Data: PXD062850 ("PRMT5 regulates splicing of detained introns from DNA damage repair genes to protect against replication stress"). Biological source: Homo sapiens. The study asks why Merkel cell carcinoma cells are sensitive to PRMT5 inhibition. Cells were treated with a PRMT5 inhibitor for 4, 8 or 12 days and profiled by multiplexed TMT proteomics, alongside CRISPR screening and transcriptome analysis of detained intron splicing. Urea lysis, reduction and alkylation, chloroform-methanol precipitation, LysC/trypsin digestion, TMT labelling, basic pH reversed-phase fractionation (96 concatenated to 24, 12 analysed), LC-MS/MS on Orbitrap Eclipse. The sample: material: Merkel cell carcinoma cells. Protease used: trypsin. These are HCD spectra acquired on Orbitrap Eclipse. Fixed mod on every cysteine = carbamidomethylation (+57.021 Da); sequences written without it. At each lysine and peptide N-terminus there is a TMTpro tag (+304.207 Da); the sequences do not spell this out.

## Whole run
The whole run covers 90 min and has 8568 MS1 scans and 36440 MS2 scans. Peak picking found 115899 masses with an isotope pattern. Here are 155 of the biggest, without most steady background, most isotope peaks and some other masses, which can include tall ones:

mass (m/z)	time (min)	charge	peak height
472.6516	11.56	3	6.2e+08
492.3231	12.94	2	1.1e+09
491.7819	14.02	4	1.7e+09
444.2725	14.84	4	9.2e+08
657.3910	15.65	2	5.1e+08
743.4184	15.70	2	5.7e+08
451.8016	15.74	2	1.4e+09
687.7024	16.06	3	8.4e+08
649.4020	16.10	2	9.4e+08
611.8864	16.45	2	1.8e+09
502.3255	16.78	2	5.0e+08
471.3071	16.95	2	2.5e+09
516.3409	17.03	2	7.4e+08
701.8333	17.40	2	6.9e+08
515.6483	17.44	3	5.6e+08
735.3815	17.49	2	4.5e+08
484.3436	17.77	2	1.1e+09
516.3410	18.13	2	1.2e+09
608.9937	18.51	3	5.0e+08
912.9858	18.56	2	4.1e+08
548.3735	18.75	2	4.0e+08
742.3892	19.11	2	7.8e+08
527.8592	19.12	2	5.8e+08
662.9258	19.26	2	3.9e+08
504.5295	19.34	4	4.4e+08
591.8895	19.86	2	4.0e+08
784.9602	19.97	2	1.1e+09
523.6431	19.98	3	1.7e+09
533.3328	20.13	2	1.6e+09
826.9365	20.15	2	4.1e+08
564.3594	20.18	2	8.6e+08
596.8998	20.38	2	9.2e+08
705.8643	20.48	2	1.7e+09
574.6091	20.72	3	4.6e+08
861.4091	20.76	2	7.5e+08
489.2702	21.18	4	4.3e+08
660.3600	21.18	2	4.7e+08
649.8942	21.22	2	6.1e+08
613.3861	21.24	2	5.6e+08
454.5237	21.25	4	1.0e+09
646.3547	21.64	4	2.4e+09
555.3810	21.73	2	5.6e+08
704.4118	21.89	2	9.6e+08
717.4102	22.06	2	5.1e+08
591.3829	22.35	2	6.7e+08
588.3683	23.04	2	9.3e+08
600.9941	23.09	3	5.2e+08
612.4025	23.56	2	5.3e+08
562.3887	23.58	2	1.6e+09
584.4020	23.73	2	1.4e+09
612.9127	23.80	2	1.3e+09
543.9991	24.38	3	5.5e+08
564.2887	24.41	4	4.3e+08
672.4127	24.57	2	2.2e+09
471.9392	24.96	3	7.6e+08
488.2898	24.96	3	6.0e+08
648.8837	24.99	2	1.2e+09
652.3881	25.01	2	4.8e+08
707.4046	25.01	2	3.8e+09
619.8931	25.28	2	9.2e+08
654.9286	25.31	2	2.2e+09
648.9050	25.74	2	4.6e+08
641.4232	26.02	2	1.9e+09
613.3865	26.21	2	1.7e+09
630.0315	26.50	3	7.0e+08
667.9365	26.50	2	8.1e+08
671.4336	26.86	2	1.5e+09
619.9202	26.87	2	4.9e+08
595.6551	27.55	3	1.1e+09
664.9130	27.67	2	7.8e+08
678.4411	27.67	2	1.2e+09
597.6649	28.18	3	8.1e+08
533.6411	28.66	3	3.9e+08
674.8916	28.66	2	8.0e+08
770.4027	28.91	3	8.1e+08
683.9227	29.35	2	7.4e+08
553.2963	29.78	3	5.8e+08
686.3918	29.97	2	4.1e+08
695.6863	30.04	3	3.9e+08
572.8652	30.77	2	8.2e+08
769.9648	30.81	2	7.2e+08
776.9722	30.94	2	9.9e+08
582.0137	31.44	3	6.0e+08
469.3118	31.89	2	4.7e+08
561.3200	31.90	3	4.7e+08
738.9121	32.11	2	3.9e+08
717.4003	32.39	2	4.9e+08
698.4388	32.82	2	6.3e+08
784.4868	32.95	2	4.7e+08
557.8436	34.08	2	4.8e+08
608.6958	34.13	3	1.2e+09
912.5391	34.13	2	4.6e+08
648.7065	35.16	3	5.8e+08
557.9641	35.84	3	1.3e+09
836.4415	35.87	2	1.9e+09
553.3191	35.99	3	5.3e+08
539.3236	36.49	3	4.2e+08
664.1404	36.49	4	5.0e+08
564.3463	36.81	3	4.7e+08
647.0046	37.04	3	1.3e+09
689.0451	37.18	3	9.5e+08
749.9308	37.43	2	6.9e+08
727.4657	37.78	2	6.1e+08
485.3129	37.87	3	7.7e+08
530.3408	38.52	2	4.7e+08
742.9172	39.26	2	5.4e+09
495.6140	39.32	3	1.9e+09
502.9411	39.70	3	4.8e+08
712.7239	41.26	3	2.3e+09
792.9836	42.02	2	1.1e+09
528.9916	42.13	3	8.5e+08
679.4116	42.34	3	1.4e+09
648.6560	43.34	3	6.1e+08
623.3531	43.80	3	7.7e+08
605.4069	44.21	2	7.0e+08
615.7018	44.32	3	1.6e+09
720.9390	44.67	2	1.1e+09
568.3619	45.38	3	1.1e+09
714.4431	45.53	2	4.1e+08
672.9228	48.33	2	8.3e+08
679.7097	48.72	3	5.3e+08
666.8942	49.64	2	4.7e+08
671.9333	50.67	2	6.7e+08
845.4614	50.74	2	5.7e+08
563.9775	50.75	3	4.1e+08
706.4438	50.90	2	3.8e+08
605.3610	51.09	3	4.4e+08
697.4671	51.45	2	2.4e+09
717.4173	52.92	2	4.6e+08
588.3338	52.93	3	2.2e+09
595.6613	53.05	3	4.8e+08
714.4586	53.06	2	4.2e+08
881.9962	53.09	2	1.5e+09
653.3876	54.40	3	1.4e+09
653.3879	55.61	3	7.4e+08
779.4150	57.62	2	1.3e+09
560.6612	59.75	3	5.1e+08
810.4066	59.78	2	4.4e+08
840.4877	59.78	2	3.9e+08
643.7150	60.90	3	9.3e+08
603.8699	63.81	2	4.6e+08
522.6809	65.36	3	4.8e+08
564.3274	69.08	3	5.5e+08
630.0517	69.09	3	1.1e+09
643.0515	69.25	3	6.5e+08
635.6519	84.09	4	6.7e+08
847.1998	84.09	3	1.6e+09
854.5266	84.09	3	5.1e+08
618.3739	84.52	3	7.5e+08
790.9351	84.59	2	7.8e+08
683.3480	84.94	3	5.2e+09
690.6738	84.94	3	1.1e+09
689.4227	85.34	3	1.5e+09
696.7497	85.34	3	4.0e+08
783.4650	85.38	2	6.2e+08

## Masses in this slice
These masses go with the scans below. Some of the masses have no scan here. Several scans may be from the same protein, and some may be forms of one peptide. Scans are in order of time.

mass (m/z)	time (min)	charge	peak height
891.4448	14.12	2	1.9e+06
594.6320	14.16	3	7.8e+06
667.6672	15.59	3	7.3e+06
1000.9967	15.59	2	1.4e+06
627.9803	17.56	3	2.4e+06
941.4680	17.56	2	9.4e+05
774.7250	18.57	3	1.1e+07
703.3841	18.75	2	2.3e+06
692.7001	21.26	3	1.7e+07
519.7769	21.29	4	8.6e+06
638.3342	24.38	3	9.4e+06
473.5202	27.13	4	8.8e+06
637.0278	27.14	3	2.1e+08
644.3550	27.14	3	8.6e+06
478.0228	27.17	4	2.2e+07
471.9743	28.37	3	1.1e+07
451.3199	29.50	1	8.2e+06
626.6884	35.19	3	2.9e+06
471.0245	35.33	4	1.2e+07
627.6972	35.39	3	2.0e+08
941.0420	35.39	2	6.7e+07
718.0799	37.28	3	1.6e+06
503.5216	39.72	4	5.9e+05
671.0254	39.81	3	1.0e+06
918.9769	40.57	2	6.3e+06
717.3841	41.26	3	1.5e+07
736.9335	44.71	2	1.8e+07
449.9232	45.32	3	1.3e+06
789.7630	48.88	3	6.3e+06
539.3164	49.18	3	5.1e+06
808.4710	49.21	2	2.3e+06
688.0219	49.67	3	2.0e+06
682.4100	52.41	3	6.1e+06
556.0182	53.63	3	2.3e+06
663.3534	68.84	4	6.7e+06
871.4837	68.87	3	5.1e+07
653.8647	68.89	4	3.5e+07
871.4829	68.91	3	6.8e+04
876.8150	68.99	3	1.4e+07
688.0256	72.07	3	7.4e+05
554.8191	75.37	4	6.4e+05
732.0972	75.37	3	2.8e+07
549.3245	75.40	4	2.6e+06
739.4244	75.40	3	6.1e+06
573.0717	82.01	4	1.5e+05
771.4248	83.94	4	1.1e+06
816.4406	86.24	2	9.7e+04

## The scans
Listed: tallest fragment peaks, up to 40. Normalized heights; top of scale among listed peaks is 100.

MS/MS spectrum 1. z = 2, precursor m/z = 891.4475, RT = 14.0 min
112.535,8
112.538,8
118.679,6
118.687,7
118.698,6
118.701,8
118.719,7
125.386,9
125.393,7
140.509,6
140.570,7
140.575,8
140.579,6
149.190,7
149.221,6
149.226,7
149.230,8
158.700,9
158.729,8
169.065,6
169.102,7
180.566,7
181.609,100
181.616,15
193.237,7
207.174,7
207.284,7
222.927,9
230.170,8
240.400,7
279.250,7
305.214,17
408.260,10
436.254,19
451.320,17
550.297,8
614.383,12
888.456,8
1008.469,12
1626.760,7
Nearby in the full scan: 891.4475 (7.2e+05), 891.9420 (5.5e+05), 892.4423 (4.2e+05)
Identified fragments: whole tag = 305.214; a1 = 408.260; b1 = 436.254; y1 = 451.320; b2 = 550.297; y2 = 614.383; y4 = 888.456; b6 = 1008.469
Peptide call: MNNTENCYK (confidence 0.99)
From: Gamma-tubulin complex component 3 (TUBGCP3, Q96CW5)

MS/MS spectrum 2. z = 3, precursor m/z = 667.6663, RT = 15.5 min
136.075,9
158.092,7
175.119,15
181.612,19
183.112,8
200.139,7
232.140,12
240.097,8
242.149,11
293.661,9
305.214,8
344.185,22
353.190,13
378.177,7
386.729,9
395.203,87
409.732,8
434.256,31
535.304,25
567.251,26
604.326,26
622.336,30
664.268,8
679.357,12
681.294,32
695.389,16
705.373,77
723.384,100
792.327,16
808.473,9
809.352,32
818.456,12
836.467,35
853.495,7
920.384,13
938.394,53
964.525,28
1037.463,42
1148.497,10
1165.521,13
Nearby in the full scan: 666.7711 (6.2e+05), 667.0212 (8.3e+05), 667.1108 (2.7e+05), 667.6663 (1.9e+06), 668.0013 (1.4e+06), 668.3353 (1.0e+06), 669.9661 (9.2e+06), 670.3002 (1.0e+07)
Identified fragments: imm. Y = 136.075; y1-NH3 = 158.092; y1 = 175.119; y2 = 232.140; internal-LQ = 242.149; whole tag = 305.214; y3-NH3 = 378.177; y3 = 395.203; b1 = 434.256; b2 = 535.304; y5 = 567.251; b3-H2O = 604.326; b3 = 622.336; y6-NH3 = 664.268; y6 = 681.294; a4 = 695.389; b4-H2O = 705.373; b4 = 723.384; y7-NH3 = 792.327; a5 = 808.473; y7 = 809.352; b5-H2O = 818.456; b5 = 836.467; y8-H2O = 920.384; y8 = 938.394; b6 = 964.525; y9 = 1037.463; y10-NH3 = 1148.497; y10 = 1165.521
Peptide call: ETSTLQVEQNGDYGR (confidence 0.99)
From: La-related protein 4 (LARP4, Q71RC2)

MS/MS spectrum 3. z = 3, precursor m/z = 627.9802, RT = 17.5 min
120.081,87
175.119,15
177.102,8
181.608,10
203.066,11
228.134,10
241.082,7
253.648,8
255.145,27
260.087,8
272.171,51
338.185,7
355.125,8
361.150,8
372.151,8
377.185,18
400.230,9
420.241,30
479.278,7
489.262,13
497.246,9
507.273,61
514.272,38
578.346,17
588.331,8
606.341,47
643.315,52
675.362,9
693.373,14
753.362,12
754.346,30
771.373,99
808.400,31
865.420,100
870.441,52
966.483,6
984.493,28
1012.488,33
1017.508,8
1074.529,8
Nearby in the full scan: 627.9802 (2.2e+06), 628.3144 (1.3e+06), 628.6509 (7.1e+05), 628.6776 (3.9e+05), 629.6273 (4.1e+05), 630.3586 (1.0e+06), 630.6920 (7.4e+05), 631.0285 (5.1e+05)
Identified fragments: imm. F = 120.081; y1 = 175.119; internal-SD = 203.066; internal-VQ = 228.134; y2-NH3 = 255.145; internal-SDG = 260.087; y2 = 272.171; internal-QEN = 372.151; y6-H2O^2+ = 377.185; y3 = 400.230; b1 = 420.241; a2 = 479.278; b2-H2O = 489.262; y4-NH3 = 497.246; b2 = 507.273; y4 = 514.272; a3 = 578.346; b3-H2O = 588.331; b3 = 606.341; y5 = 643.315; b4-H2O = 675.362; b4 = 693.373; y6-H2O = 753.362; y6-NH3 = 754.346; y6 = 771.373; b5 = 808.400; b6 = 865.420; y7 = 870.441; a7 = 984.493; b7 = 1012.488; y8 = 1017.508; y9 = 1074.529
Peptide call: DSVSDGFVQENQPR (confidence 0.99)
From: Serine/threonine-protein kinase Nek4 (NEK4, P51957)

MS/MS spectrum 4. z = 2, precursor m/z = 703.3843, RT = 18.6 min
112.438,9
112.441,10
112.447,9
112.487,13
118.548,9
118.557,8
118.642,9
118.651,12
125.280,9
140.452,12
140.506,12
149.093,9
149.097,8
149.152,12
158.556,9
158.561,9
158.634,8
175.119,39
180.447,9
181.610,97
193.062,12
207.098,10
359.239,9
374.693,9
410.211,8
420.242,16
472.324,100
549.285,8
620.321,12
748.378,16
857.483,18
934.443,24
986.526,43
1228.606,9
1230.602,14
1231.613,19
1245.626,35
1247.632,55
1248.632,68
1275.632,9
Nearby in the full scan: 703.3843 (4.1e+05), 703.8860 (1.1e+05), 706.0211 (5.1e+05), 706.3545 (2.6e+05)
Identified fragments: y1 = 175.119; y3 = 359.239; b1 = 420.242; y4 = 472.324; b2 = 549.285; b3 = 620.321; b4 = 748.378; y8 = 857.483; b6 = 934.443; y9 = 986.526
Peptide call: DEAQADLALR (confidence 0.99)
From: Unconventional myosin-VI (MYO6, Q9UM54)

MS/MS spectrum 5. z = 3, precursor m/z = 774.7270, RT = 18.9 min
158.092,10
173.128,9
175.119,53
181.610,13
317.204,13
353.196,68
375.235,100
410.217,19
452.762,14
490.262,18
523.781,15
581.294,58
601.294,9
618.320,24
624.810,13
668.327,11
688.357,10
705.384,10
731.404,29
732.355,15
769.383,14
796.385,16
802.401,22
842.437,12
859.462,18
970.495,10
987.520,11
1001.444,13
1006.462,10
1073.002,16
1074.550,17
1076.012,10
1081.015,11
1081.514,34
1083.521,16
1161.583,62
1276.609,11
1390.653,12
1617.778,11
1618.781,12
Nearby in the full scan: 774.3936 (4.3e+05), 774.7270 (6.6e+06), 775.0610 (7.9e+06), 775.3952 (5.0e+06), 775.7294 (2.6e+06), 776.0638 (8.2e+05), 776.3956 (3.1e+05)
Identified fragments: y1-NH3 = 158.092; y1 = 175.119; b3^2+ = 353.196; y3 = 375.235; b4^2+ = 410.217; y4 = 490.262; b6^2+ = 523.781; b7^2+ = 581.294; y5-NH3 = 601.294; y5 = 618.320; b8^2+ = 624.810; b9^2+ = 668.327; b3-NH3 = 688.357; b3 = 705.384; y6 = 731.404; b10^2+ = 732.355; b11^2+ = 796.385; b4-NH3 = 802.401; y7-NH3 = 842.437; y7 = 859.462; y8-NH3 = 970.495; y8 = 987.520; y9 = 1074.550; b7 = 1161.583; y11 = 1276.609; y12 = 1390.653; y14 = 1617.778; y14 isotope = 1618.781
Peptide call: REDNLNDSSQQLQDSLR (confidence 0.99)
From: ELKS/Rab6-interacting/CAST family member 1 (ERC1, Q8IUD2)

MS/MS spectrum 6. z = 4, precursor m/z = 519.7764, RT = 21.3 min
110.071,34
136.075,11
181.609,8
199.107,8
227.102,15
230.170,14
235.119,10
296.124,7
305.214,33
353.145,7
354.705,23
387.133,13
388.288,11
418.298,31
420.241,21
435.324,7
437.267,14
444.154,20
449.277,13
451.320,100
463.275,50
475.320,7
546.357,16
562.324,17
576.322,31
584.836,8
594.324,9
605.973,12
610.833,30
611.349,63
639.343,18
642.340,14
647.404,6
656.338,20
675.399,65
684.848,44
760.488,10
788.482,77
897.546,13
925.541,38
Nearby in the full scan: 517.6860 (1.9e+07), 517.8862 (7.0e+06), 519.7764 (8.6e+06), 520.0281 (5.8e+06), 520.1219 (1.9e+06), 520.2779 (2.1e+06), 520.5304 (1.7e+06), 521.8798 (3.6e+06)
Identified fragments: imm. H = 110.071; internal-PE-CO = 199.107; internal-PE = 227.102; internal-HP = 235.119; whole tag = 305.214; y3^2+ = 354.705; internal-PEC = 387.133; b1 = 418.298; internal-PECG = 444.154; y1 = 451.320; b5^2+ = 463.275; b2 = 546.357; b7^2+ = 576.322; y2-NH3 = 594.324; y2 = 611.349; a3 = 647.404; b8^2+ = 656.338; b3 = 675.399; b9^2+ = 684.848; a4 = 760.488; b4 = 788.482; a5 = 897.546; b5 = 925.541
Peptide call: LQEIHPECGPCK (confidence 0.99)
From: General transcription factor 3C polypeptide 1 (GTF3C1, Q12789)

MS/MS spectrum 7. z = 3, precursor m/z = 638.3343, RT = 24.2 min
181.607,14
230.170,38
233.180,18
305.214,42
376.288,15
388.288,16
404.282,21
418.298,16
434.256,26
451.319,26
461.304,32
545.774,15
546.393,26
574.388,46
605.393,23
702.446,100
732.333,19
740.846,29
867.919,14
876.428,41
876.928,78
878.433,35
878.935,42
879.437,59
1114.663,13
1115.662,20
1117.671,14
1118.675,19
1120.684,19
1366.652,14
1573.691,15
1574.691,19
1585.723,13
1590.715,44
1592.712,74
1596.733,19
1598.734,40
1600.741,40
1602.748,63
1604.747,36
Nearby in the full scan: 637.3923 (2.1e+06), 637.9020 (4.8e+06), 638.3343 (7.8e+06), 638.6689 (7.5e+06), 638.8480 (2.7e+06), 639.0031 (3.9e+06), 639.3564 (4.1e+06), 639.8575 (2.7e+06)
Identified fragments: whole tag = 305.214; b1 = 434.256; y1 = 451.319; y9 = 1366.652
Peptide call: ELFESSTNNNK + a sodium ion in place of a proton (+21.982 Da) (site open) (confidence 0.25); else EPASCCAERPK (confidence 0.10)
Another sequence also explains some of the peaks.
From: Unconventional myosin-VI (MYO6, Q9UM54), if the peptide is right

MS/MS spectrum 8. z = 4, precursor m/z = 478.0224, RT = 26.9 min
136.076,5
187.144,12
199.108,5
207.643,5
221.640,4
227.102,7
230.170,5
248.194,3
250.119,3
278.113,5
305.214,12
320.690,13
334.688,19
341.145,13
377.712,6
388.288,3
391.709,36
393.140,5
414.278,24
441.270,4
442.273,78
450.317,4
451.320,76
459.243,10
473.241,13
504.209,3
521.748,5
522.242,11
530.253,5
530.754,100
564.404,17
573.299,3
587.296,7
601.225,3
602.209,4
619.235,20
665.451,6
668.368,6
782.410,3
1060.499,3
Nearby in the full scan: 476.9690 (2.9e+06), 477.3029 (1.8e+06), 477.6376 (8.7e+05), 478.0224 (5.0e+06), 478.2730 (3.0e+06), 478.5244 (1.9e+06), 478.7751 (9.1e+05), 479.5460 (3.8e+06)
Identified fragments: imm. Y = 136.076; internal-PE-CO = 199.108; b1^2+ = 221.640; internal-PE = 227.102; internal-NY-CO = 250.119; internal-NY = 278.113; whole tag = 305.214; b3^2+ = 334.688; internal-PEN = 341.145; b4^2+ = 391.709; internal-NYD = 393.140; a1 = 414.278; b1 = 442.273; y1 = 451.320; b5^2+ = 473.241; internal-PENY = 504.209; b6-H2O^2+ = 521.748; b6-NH3^2+ = 522.242; b6^2+ = 530.754; y2 = 564.404; b7^2+ = 587.296; internal-PENYD = 619.235; y3 = 665.451; b3 = 668.368; b4 = 782.410; b6 = 1060.499
Peptide call: HPENYDLATLK (confidence 0.99)
From: General transcription factor II-I (GTF2I, P78347) (or a close relative)

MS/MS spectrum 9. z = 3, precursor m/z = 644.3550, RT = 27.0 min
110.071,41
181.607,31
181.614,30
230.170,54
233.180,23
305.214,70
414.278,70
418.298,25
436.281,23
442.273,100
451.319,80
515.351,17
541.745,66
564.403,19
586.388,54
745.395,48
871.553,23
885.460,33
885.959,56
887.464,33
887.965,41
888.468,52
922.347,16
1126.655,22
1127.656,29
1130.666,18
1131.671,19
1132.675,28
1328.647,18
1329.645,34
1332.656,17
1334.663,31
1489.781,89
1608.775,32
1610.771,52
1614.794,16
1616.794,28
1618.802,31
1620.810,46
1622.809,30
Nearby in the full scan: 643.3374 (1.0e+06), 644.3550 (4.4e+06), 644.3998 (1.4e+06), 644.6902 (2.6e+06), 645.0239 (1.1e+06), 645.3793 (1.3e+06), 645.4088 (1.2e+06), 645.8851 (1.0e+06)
Identified fragments: imm. H = 110.071; whole tag = 305.214; a1 = 414.278; b1 = 442.273; y1 = 451.319; b6^2+ = 541.745; y2 = 564.403; y10^2+ = 745.395; y10 = 1489.781
Peptide call: HPENYDLATLK + a sodium ion in place of a proton (+21.982 Da) (site open) (confidence 0.40)
From: General transcription factor II-I (GTF2I, P78347) (or a close relative), if the peptide is right

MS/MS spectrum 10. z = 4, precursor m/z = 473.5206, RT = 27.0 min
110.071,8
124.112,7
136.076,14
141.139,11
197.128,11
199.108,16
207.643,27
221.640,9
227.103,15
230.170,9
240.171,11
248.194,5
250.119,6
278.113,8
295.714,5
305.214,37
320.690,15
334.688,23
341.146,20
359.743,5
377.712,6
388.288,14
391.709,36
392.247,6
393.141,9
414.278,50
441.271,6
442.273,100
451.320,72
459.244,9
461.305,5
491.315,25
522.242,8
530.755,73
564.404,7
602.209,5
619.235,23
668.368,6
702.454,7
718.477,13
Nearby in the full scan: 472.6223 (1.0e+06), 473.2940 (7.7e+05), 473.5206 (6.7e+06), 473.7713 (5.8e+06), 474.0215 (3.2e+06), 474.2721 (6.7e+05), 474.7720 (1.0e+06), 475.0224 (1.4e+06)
Against scan 8, this peptide measures about 18.01 Da lighter. Recurring here: scan 8's b1, b1^2+, b3, b3^2+, b4^2+, b6^2+, y1 and y2.
Identified fragments: imm. H = 110.071; imm. Y = 136.076; internal-T[Dehydrated]L = 197.128; internal-PE-CO = 199.108; b1^2+ = 221.640; internal-PE = 227.103; internal-NY-CO = 250.119; internal-NY = 278.113; whole tag = 305.214; b3^2+ = 334.688; internal-PEN = 341.146; y4^2+ = 359.743; b4^2+ = 391.709; internal-NYD = 393.141; a1 = 414.278; b1 = 442.273; y1 = 451.320; b6-NH3^2+ = 522.242; b6^2+ = 530.755; y2 = 564.404; internal-PENYD = 619.235; b3 = 668.368; y4 = 718.477
Peptide call: HPENYDLAT[Dehydrated]LK (confidence 0.85)
From: General transcription factor II-I (GTF2I, P78347) (or a close relative)

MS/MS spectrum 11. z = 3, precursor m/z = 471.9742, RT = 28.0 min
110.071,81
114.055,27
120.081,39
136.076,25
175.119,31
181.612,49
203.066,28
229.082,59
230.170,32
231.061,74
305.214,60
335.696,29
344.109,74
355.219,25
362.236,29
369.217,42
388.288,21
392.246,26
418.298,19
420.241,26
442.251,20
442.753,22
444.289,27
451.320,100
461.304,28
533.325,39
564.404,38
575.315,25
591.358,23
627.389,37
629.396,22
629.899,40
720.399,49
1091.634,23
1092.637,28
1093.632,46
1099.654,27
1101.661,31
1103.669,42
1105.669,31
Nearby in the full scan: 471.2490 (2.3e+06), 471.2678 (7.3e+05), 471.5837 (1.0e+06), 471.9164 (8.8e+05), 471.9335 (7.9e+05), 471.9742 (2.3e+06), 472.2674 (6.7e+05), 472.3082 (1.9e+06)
Identified fragments: -
Peptide call: none found

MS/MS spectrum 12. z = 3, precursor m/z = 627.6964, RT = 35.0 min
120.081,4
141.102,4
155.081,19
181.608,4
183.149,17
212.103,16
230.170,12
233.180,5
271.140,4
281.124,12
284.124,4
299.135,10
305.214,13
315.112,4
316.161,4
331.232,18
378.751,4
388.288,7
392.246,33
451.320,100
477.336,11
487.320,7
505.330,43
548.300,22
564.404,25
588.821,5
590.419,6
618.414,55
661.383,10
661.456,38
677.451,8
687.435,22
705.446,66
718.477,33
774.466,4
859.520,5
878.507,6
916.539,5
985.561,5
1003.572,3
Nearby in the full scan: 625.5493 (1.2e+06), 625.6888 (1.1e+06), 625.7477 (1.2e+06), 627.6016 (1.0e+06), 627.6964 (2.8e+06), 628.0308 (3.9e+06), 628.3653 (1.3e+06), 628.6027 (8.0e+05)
Identified fragments: internal-PG = 155.081; internal-PGG = 212.103; internal-SPGG = 299.135; whole tag = 305.214; internal-CGP = 315.112; y3^2+ = 331.232; b1 = 392.246; y1 = 451.320; a2 = 477.336; b2-H2O = 487.320; b2 = 505.330; y2 = 564.404; y9^2+ = 588.821; a3 = 590.419; b3 = 618.414; y3 = 661.456; a4 = 677.451; b4-H2O = 687.435; b4 = 705.446; y4 = 718.477; b6 = 859.520; y5 = 878.507; b7 = 916.539; b8-H2O = 985.561; b8 = 1003.572
Peptide call: SILSPGGSCGPIK (confidence 0.99)
From: General transcription factor II-I (GTF2I, P78347)

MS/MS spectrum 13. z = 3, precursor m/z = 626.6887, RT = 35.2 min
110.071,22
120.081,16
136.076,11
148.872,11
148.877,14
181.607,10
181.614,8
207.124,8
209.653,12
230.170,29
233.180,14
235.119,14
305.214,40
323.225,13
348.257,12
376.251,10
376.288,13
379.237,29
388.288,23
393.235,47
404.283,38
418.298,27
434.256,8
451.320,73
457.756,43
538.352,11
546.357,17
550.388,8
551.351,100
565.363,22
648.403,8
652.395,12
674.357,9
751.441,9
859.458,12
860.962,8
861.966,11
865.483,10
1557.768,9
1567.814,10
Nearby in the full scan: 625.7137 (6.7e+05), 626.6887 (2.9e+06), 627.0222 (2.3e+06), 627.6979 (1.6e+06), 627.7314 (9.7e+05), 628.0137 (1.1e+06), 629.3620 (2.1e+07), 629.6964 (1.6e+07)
Identified fragments: imm. H = 110.071; imm. F = 120.081; internal-PH-CO = 207.124; internal-PH = 235.119; whole tag = 305.214; a1 = 376.288; b4^2+ = 393.235; b1 = 404.283; y1 = 451.320; b5^2+ = 457.756; b2 = 551.351; y2 = 565.363; b3 = 648.403; y3 = 751.441; y4 = 865.483
Peptide call: VFPHEVNWNK (confidence 0.99)
From: General transcription factor 3C polypeptide 1 (GTF3C1, Q12789)

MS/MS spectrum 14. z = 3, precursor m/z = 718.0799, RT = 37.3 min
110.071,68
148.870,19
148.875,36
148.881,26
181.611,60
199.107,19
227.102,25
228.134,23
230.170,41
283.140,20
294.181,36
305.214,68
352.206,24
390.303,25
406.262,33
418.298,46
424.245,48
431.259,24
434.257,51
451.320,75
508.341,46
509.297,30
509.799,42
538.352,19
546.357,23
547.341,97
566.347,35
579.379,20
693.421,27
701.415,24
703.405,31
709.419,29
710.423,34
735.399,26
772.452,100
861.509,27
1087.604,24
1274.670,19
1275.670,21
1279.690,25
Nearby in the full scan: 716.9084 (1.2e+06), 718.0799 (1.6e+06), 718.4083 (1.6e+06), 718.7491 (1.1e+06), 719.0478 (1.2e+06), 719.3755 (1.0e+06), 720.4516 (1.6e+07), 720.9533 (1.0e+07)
Identified fragments: internal-PAN = 283.140; internal-PPV = 294.181; whole tag = 305.214; a1 = 406.262; y6^2+ = 431.259; b1 = 434.257; y1 = 451.320; y2 = 508.341; b2 = 547.341; y3 = 579.379; y4 = 693.421; b4 = 772.452; y6 = 861.509; y8 = 1087.604
Peptide call: ELPQPPVPEPANAGK (confidence 0.99)
From: General transcription factor II-I (GTF2I, P78347)

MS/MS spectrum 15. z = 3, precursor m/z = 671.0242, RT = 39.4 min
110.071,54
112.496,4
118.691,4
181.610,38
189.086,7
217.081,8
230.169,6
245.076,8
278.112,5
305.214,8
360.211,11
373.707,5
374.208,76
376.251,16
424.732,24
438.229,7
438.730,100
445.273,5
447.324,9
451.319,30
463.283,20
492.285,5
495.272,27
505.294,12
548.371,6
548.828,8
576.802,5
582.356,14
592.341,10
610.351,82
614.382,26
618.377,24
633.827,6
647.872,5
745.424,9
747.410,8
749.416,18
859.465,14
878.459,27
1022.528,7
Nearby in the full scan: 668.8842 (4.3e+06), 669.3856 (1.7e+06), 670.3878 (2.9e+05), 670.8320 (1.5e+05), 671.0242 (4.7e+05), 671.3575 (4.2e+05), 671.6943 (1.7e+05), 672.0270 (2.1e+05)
Identified fragments: imm. H = 110.071; internal-YN = 278.112; whole tag = 305.214; b4^2+ = 374.208; b1 = 376.251; b5^2+ = 438.730; b2-H2O = 445.273; y1 = 451.319; b2 = 463.283; b6^2+ = 495.272; b7^2+ = 576.802; a3 = 582.356; b3-H2O = 592.341; b3 = 610.351; y2 = 614.382; b8^2+ = 633.827; y3 = 745.424; b4 = 747.410; y4 = 859.465; y5 = 1022.528
Peptide call: ASFHELYNMYK (confidence 0.99)
From: Unconventional myosin-VI (MYO6, Q9UM54)

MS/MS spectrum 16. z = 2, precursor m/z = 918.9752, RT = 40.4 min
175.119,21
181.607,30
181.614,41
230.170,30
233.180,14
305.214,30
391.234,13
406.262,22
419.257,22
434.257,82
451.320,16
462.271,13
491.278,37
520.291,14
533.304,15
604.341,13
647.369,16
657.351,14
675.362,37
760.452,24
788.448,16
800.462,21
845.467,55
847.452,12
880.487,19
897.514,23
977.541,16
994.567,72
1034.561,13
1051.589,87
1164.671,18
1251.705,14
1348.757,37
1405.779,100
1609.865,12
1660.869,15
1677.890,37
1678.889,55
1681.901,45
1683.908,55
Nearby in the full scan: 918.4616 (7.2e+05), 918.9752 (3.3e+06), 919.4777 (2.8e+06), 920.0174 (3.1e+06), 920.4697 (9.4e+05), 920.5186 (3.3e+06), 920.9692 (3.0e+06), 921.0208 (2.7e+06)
Identified fragments: -
Peptide call: no confident match

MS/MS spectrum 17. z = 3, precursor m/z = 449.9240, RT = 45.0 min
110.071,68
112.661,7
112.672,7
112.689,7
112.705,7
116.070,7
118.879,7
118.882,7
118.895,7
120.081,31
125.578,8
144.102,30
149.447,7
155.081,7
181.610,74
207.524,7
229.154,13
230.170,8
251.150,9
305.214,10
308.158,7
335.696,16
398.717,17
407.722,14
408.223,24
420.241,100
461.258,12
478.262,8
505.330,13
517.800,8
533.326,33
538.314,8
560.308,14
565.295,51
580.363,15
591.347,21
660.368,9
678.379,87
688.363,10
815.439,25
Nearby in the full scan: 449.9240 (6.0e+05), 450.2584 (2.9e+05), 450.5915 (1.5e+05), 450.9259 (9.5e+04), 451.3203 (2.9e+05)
Identified fragments: -
Peptide call: not identified

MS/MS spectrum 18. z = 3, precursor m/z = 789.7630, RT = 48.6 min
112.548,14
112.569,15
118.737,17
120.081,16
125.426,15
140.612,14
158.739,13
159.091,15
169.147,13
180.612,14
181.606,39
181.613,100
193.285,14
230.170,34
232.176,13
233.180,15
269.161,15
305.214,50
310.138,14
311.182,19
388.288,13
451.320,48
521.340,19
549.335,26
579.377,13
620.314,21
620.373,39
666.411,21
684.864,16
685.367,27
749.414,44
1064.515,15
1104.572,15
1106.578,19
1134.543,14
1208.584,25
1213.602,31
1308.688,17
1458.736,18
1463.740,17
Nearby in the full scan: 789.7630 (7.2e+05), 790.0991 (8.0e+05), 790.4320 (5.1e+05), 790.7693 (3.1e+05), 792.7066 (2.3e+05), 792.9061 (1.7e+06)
Identified fragments: imm. F = 120.081; imm. W = 159.091; whole tag = 305.214; internal-PPD = 310.138; internal-PGR = 311.182; y1 = 451.320; a2 = 521.340; b2 = 549.335; y2 = 579.377; internal-PGRPPD = 620.314; b3 = 620.373; y3 = 666.411; b10^2+ = 684.864; b10^2+ isotope = 685.367; b4 = 749.414; y8 = 1308.688
Peptide call: PFAEPGRPPDWFSQK (confidence 0.99)
From: Bromodomain-containing protein 8 (BRD8, Q9H0E9)

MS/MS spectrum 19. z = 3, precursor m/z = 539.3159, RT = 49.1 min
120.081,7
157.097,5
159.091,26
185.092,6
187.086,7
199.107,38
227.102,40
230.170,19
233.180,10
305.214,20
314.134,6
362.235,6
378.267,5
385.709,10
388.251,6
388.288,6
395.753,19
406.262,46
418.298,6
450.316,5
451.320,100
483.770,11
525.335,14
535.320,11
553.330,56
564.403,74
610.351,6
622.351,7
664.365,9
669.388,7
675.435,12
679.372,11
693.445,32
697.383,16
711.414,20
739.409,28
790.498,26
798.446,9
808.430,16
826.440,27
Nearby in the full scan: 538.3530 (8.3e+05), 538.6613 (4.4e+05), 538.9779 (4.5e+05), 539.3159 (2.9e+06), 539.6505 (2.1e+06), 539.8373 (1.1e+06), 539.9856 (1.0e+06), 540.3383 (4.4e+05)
Identified fragments: imm. F = 120.081; internal-SP-CO = 157.097; imm. W = 159.091; internal-SP = 185.092; internal-PE-CO = 199.107; internal-PE = 227.102; whole tag = 305.214; internal-SPE = 314.134; a1 = 378.267; y4^2+ = 395.753; b1 = 406.262; y1 = 451.320; a2 = 525.335; b2-H2O = 535.320; b2 = 553.330; y2 = 564.403; y3-H2O = 675.435; y3 = 693.445; a3 = 711.414; b3 = 739.409; y4 = 790.498; a4 = 798.446; b4-H2O = 808.430; b4 = 826.440
Peptide call: TFWSPELK (confidence 0.99)
From: ELKS/Rab6-interacting/CAST family member 1 (ERC1, Q8IUD2) (or a close relative)

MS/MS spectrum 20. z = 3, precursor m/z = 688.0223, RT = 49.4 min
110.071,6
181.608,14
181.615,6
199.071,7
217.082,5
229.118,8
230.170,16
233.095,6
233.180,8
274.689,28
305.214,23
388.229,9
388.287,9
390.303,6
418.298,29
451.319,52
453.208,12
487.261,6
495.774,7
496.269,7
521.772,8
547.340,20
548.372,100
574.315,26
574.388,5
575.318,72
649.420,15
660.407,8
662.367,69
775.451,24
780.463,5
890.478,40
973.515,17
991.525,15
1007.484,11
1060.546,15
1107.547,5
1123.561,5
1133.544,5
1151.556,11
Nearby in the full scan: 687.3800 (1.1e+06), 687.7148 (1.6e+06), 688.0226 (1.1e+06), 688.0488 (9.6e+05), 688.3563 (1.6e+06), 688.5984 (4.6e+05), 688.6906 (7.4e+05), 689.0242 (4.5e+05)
Identified fragments: internal-DT-H2O = 199.071; internal-DT = 217.082; internal-DL = 229.118; internal-MT = 233.095; y2^2+ = 274.689; whole tag = 305.214; a1 = 390.303; b1 = 418.298; y1 = 451.319; b2 = 547.340; y2 = 548.372; y3 = 649.420; b3 = 662.367; b4 = 775.451; y4 = 780.463; b5 = 890.478; b6-H2O = 973.515; b6 = 991.525; a7 = 1123.561; b7-H2O = 1133.544; b7 = 1151.556
Peptide call: LEDLDTCMMTPK (confidence 0.99)
From: F-actin-uncapping protein LRRC16A (CARMIL1, Q5VZK9)

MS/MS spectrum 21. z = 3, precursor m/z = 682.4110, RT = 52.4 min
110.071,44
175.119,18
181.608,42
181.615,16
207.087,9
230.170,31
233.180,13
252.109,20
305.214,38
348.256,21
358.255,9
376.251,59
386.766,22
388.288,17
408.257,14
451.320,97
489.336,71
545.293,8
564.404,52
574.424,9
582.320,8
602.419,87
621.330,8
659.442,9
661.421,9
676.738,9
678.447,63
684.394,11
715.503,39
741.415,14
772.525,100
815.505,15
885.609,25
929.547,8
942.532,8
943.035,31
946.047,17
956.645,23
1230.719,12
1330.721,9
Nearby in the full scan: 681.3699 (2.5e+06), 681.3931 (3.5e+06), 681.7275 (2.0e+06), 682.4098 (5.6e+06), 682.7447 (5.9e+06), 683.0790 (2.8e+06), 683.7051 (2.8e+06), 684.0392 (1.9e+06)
Identified fragments: imm. H = 110.071; internal-NH = 252.109; whole tag = 305.214; a1 = 348.256; b1 = 376.251; y4^2+ = 408.257; y1 = 451.320; b2 = 489.336; y6^2+ = 545.293; y2 = 564.404; a3 = 574.424; b3 = 602.419; y3-NH3 = 661.421; precursor-NH3^3+ = 676.738; y3 = 678.447; b10^2+ = 684.394; b4 = 715.503; b11^2+ = 741.415; b5 = 772.525; y4 = 815.505; b6 = 885.609; y5 = 929.547; b7 = 956.645; b9 = 1230.719; y9 = 1330.721
Peptide call: ALLLGLACNHNLK (confidence 0.99)
From: F-actin-uncapping protein LRRC16A (CARMIL1, Q5VZK9)

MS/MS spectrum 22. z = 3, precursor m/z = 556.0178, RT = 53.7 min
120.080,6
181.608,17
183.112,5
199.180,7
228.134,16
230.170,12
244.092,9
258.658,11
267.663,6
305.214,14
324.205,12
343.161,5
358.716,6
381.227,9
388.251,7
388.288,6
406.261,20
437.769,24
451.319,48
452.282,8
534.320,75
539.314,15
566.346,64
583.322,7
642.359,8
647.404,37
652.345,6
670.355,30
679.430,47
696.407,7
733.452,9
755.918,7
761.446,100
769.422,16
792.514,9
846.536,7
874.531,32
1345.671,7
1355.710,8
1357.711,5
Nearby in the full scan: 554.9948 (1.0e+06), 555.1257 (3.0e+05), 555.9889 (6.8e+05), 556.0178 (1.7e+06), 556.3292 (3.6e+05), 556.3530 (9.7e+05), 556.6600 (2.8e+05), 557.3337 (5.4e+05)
Identified fragments: internal-LN = 228.134; whole tag = 305.214; y4-NH3^2+ = 388.251; b1 = 406.261; y1 = 451.319; b2 = 534.320; y2 = 566.346; b3 = 647.404; y3 = 679.430; a4 = 733.452; b4 = 761.446; y4 = 792.514; a5 = 846.536; b5 = 874.531
Peptide call: TQLNLLLDK (confidence 0.99)
From: Unconventional myosin-VI (MYO6, Q9UM54)

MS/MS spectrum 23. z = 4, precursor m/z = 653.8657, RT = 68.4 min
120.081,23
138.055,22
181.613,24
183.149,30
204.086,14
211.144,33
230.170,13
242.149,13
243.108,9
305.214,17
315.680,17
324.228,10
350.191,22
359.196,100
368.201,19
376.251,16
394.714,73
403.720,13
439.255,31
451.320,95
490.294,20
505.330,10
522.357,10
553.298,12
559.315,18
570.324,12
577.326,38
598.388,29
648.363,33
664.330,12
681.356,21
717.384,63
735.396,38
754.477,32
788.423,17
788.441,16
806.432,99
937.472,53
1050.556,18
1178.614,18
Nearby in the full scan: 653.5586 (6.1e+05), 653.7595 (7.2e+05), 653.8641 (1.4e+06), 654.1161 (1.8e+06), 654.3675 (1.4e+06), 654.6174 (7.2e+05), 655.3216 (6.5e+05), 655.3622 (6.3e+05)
Identified fragments: imm. F = 120.081; internal-PL-CO = 183.149; internal-PL = 211.144; internal-LQ = 242.149; internal-NQ = 243.108; whole tag = 305.214; internal-PLL = 324.228; b1 = 376.251; internal-PLLD = 439.255; y1 = 451.320; b3 = 490.294; internal-PLLDN = 553.298; b4-H2O = 559.315; b4 = 577.326; y2 = 598.388; b5 = 648.363; internal-PLLDNQ = 681.356; b6-H2O = 717.384; b6 = 735.396; y4 = 754.477; b7-H2O = 788.423; b7 = 806.432; b8 = 937.472; b9 = 1050.556; b10 = 1178.614
Peptide call: AGGSASAMLQPLLDNQVGFK (confidence 0.99)
From: Proteasome subunit beta type-1 (PSMB1, P20618)

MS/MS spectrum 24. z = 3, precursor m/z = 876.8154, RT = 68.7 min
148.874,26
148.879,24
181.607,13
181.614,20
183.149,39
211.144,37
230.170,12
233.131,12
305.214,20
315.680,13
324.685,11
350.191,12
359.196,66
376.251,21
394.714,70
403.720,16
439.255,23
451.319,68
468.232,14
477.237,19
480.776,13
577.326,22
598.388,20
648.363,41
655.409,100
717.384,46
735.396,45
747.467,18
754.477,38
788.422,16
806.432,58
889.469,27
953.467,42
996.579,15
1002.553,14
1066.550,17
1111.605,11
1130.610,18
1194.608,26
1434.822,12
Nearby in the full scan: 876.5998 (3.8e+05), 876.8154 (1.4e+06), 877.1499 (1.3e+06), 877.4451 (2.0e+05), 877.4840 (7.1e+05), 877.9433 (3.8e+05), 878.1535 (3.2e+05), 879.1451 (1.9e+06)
Relative to scan 23, this peptide measures about 15.99 Da heavier. Shared peaks include scan 23's b1, b4, b5, b6, b7, y1, y2 and y4. Shifted by that mass: that scan's b8 to 953.467, b9 to 1066.550, b10 to 1194.608.
Identified fragments: internal-PL-CO = 183.149; internal-PL = 211.144; whole tag = 305.214; b1 = 376.251; internal-PLLD = 439.255; y1 = 451.319; b4 = 577.326; y2 = 598.388; b5 = 648.363; y3 = 655.409; b6-H2O = 717.384; b6 = 735.396; y4 = 754.477; b7-H2O = 788.422; b7 = 806.432; b8-CH4SO = 889.469; b8 = 953.467; y6 = 996.579; b9-CH4SO = 1002.553; b9 = 1066.550; y7 = 1111.605; b10-CH4SO = 1130.610; b10 = 1194.608; y10 = 1434.822
Peptide call: AGGSASAM[Oxidation]LQPLLDNQVGFK (confidence 0.99)
From: Proteasome subunit beta type-1 (PSMB1, P20618)

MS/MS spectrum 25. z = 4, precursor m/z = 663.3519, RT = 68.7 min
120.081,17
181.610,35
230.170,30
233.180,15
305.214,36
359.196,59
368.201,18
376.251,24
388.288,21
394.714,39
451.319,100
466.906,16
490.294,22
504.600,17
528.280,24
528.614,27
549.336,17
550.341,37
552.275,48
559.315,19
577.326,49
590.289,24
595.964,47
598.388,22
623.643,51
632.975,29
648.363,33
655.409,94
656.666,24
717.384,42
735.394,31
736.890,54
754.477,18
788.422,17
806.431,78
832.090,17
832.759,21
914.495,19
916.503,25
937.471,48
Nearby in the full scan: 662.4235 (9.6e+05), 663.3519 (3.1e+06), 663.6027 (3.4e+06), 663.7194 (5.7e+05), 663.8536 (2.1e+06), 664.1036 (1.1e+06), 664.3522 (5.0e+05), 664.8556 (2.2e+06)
Relative to scan 23, this peptide measures about 37.94 Da heavier. The peaks in common include scan 23's b4, b5, b6, b7, b8, y1, y2 and y4.
Identified fragments: imm. F = 120.081; whole tag = 305.214; b1 = 376.251; y1 = 451.319; b3 = 490.294; b4-H2O = 559.315; b4 = 577.326; y2 = 598.388; b5 = 648.363; y3 = 655.409; b6-H2O = 717.384; b6 = 735.394; y10^2+ = 736.890; y4 = 754.477; b7-H2O = 788.422; b7 = 806.431; b8 = 937.471
Peptide call: AGGSASAMLQPLLDNQVGFK with a calcium ion in place of two protons (+37.947 Da) (unlocalised) (confidence 0.90)
From: Proteasome subunit beta type-1 (PSMB1, P20618)

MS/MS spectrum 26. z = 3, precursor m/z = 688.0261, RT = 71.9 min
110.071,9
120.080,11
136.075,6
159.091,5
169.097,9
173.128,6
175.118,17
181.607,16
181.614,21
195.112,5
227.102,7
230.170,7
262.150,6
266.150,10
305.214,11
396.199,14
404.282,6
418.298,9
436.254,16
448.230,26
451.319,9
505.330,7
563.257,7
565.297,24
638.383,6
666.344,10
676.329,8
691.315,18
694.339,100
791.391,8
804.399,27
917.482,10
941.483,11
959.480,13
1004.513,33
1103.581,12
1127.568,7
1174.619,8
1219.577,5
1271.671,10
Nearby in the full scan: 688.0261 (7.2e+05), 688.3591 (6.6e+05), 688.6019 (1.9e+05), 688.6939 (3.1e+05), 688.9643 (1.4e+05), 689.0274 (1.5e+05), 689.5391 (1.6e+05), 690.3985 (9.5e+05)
Identified fragments: imm. W = 159.091; internal-PA = 169.097; y1 = 175.118; internal-PP = 195.112; internal-EP = 227.102; y2 = 262.150; internal-PPA = 266.150; whole tag = 305.214; b1 = 436.254; y3 = 448.230; y4 = 563.257; b2 = 565.297; a3 = 666.344; b3-H2O = 676.329; y5 = 691.315; b3 = 694.339; b4 = 791.391; y6 = 804.399; y7 = 917.482; b6 = 959.480; y8 = 1004.513; y9 = 1103.581; b8-H2O = 1127.568; y10 = 1174.619; y11 = 1271.671
Peptide call: MEEPPAVSLLQDWSR (confidence 0.99)
From: Spindlin interactor and repressor of chromatin-binding protein (SPINDOC, Q9BUA3)

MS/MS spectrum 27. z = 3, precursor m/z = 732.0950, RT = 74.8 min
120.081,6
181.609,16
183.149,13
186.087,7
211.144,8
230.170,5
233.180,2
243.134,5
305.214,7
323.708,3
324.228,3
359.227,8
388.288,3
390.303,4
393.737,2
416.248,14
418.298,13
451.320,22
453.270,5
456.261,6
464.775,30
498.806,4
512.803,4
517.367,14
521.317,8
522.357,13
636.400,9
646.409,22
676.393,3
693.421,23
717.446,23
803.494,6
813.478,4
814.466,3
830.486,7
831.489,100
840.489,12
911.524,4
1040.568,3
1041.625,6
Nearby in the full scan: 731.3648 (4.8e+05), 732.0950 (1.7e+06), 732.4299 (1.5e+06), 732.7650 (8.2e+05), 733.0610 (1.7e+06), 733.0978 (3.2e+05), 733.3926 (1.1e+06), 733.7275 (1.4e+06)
Identified fragments: imm. F = 120.081; internal-PL-CO = 183.149; internal-AN = 186.087; internal-PL = 211.144; internal-LE = 243.134; whole tag = 305.214; internal-PLL = 324.228; a1 = 390.303; b1 = 418.298; y1 = 451.320; internal-PLLE = 453.270; b2 = 517.367; y2 = 522.357; y3 = 636.400; b3 = 646.409; y4-NH3 = 676.393; y4 = 693.421; b4 = 717.446; a5 = 803.494; b5-H2O = 813.478; b5-NH3 = 814.466; b5 = 831.489; y5 = 840.489; y6 = 911.524; y7 = 1040.568; b7 = 1041.625
Peptide call: IVEANPLLEAFGNAK (confidence 0.99)
From: Unconventional myosin-VI (MYO6, Q9UM54)

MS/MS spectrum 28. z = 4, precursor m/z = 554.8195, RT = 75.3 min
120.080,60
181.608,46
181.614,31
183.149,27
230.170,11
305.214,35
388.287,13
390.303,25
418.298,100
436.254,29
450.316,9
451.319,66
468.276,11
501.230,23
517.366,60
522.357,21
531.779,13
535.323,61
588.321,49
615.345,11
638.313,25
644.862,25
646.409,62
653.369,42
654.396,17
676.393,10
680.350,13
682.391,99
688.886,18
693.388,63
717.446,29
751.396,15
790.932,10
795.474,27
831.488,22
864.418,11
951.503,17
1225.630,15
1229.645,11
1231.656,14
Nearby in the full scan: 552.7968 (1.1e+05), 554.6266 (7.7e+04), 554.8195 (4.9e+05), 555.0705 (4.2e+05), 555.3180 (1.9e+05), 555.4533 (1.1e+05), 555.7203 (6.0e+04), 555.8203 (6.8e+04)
Compared with scan 27, the neutral mass is about 21.99 Da heavier. The peaks in common include that scan's b1, b2, b3, b4, b5, y1 and y2.
Identified fragments: imm. F = 120.080; whole tag = 305.214; a1 = 390.303; b1 = 418.298; y1 = 451.319; b2 = 517.366; y2 = 522.357; y7^2+ = 531.779; y8^2+ = 588.321; y9^2+ = 644.862; b3 = 646.409; y4-NH3 = 676.393; y10^2+ = 693.388; b4 = 717.446; b5 = 831.488
Peptide call: IVEANPLLEAFGNAK with a sodium ion in place of a proton (+21.982 Da); the site is not settled (confidence 0.90)
From: Unconventional myosin-VI (MYO6, Q9UM54)

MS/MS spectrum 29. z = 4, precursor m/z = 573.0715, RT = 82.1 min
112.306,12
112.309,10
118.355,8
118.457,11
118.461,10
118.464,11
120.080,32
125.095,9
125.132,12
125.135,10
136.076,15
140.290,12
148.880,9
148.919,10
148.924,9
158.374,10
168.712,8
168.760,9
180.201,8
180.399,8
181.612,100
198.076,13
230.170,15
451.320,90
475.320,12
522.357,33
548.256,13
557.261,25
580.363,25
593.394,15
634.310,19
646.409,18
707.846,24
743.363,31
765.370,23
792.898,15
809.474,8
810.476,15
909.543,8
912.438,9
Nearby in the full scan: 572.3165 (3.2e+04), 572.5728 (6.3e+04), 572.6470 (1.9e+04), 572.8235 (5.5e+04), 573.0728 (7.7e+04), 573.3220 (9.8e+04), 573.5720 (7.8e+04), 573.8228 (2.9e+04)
Identified fragments: imm. F = 120.080; y1 = 451.320; y2 = 580.363; b6 = 765.370; b7 = 912.438
Peptide call: DSGSGGFNSLISAVLEK (confidence 0.90)
From: Zinc finger and BTB domain-containing protein 40 (ZBTB40, Q9NUA8)

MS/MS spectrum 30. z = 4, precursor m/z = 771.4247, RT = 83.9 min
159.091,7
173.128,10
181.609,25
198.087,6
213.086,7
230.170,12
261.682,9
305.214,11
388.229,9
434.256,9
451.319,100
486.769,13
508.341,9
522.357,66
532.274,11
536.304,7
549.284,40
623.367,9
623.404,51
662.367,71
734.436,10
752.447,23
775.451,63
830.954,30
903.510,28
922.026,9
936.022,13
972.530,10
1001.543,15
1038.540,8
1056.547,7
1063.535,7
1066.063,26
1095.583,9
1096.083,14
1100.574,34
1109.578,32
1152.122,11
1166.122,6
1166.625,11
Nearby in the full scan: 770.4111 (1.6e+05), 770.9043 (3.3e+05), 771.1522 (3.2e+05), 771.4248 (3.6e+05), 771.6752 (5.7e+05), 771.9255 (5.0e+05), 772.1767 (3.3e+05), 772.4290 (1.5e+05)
Identified fragments: y2^2+ = 261.682; whole tag = 305.214; b1 = 434.256; y1 = 451.319; y2 = 522.357; b2 = 549.284; y3 = 623.404; b3 = 662.367; y4-H2O = 734.436; y4 = 752.447; b4 = 775.451; b11^2+ = 830.954; b5 = 903.510; b13^2+ = 936.022; b14^2+ = 1001.543; b6 = 1063.535; b15^2+ = 1066.063; b16-H2O^2+ = 1100.574; b16^2+ = 1109.578; b17^2+ = 1166.122; b17^2+ isotope = 1166.625
Peptide call: EDLIQCVTQLRPIMESLETAK (confidence 0.99)
From: Zinc finger and BTB domain-containing protein 40 (ZBTB40, Q9NUA8)

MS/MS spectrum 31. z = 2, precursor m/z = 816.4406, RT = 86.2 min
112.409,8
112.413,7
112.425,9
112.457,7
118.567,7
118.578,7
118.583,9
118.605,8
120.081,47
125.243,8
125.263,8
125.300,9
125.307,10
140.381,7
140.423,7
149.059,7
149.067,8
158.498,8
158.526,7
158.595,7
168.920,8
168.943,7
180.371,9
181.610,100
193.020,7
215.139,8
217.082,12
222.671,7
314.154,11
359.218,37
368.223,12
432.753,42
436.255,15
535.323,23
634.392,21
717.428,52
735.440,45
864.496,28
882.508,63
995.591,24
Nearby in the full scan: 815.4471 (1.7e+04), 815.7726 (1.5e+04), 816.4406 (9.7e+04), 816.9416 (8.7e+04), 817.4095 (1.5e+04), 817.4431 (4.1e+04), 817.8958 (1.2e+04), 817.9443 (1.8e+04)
Identified fragments: imm. F = 120.081; y2-H2O = 217.082; b1 = 436.255; b2 = 535.323; b3 = 634.392; b4-H2O = 717.428; b4 = 735.440; b5-H2O = 864.496; b5 = 882.508; b6 = 995.591
Peptide call: MVVTFLMSALES (confidence 0.99)
From: General transcription factor II-I (GTF2I, P78347)

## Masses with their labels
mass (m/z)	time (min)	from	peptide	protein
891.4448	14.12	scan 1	MNNTENCYK	TUBGCP3
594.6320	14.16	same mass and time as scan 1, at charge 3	MNNTENCYK	TUBGCP3
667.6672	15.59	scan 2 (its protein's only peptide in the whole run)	ETSTLQVEQNGDYGR	LARP4 (rests on one peptide)
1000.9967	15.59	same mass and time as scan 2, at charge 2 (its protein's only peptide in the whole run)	ETSTLQVEQNGDYGR	LARP4 (rests on one peptide)
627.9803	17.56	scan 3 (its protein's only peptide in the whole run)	DSVSDGFVQENQPR	NEK4 (rests on one peptide)
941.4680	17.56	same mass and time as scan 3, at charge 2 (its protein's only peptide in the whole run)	DSVSDGFVQENQPR	NEK4 (rests on one peptide)
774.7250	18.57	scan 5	REDNLNDSSQQLQDSLR	ERC1
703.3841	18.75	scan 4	DEAQADLALR	MYO6
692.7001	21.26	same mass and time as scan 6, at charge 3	LQEIHPECGPCK	GTF3C1
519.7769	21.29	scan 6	LQEIHPECGPCK	GTF3C1
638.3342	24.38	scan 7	ELFESSTNNNK with a sodium ion in place of a proton (+21.982 Da) (unlocalised) (only a guess)	MYO6, if the peptide is right
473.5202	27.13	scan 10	HPENYDLAT[Dehydrated]LK	GTF2I (or a close relative)
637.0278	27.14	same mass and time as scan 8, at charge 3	HPENYDLATLK	GTF2I (or a close relative)
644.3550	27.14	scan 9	HPENYDLATLK plus a sodium ion in place of a proton (+21.982 Da), site not determined (only a guess)	GTF2I (or a close relative), if the peptide is right
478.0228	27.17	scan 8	HPENYDLATLK	GTF2I (or a close relative)
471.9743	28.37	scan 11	unassigned	-
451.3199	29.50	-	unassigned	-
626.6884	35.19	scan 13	VFPHEVNWNK	GTF3C1
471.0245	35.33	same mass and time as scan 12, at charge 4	SILSPGGSCGPIK	GTF2I
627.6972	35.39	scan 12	SILSPGGSCGPIK	GTF2I
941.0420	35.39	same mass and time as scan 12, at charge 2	SILSPGGSCGPIK	GTF2I
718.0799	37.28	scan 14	ELPQPPVPEPANAGK	GTF2I
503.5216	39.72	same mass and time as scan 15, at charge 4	ASFHELYNMYK	MYO6
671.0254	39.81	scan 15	ASFHELYNMYK	MYO6
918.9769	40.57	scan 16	unassigned	-
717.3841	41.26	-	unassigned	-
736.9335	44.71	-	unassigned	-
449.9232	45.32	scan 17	unassigned	-
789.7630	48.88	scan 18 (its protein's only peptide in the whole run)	PFAEPGRPPDWFSQK	BRD8 (rests on one peptide)
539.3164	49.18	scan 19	TFWSPELK	ERC1 (or a close relative)
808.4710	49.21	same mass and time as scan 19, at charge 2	TFWSPELK	ERC1 (or a close relative)
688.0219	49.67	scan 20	LEDLDTCMMTPK	CARMIL1
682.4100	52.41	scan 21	ALLLGLACNHNLK	CARMIL1
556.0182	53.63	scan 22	TQLNLLLDK	MYO6
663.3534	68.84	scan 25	AGGSASAMLQPLLDNQVGFK, carrying a calcium ion in place of two protons (+37.947 Da) at an undetermined site	PSMB1
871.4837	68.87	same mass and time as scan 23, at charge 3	AGGSASAMLQPLLDNQVGFK	PSMB1
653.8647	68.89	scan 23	AGGSASAMLQPLLDNQVGFK	PSMB1
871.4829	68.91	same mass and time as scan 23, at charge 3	AGGSASAMLQPLLDNQVGFK	PSMB1
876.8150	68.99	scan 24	AGGSASAM[Oxidation]LQPLLDNQVGFK	PSMB1
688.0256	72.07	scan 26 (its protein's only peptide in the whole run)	MEEPPAVSLLQDWSR	SPINDOC (rests on one peptide)
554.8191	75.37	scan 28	IVEANPLLEAFGNAK with a sodium ion in place of a proton (+21.982 Da); the site is not settled	MYO6
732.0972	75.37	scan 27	IVEANPLLEAFGNAK	MYO6
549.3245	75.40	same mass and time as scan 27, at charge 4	IVEANPLLEAFGNAK	MYO6
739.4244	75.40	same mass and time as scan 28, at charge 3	IVEANPLLEAFGNAK and a sodium ion in place of a proton (+21.982 Da), position not fixed by the fragments	MYO6
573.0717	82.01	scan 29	DSGSGGFNSLISAVLEK	ZBTB40
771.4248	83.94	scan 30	EDLIQCVTQLRPIMESLETAK	ZBTB40
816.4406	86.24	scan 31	MVVTFLMSALES	GTF2I

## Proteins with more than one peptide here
- Scans 4, 15, 22, 27 and 28: 4 peptides of Unconventional myosin-VI (MYO6, Q9UM54). These scans cover residues 182-196, 649-657, 709-719 and 1026-1035 of its 1294 residues. Scan 7 may belong here too.
- Scans 5 and 19: 2 peptides of ELKS/Rab6-interacting/CAST family member 1 (ERC1, Q8IUD2). These scans cover residues 188-195 and 817-833 of its 1116 residues. 1 of the peptides could also come from a close relative.
- Scans 6 and 13: 2 peptides of General transcription factor 3C polypeptide 1 (GTF3C1, Q12789). These scans cover residues 310-321 and 2096-2105 of its 2109 residues.
- Scans 8, 10, 12, 14 and 31: 4 peptides of General transcription factor II-I (GTF2I, P78347). These scans cover residues 21-32, 161-171, 207-219 and 329-343 of its 998 residues. 1 of the peptides could also come from a close relative. Scan 9 may belong here too.
- Scans 20 and 21: 2 peptides of F-actin-uncapping protein LRRC16A (CARMIL1, Q5VZK9). These scans cover residues 443-455 and 907-918 of its 1371 residues.
- Scans 29 and 30: 2 peptides of Zinc finger and BTB domain-containing protein 40 (ZBTB40, Q9NUA8). These scans cover residues 359-379 and 508-524 of its 1239 residues.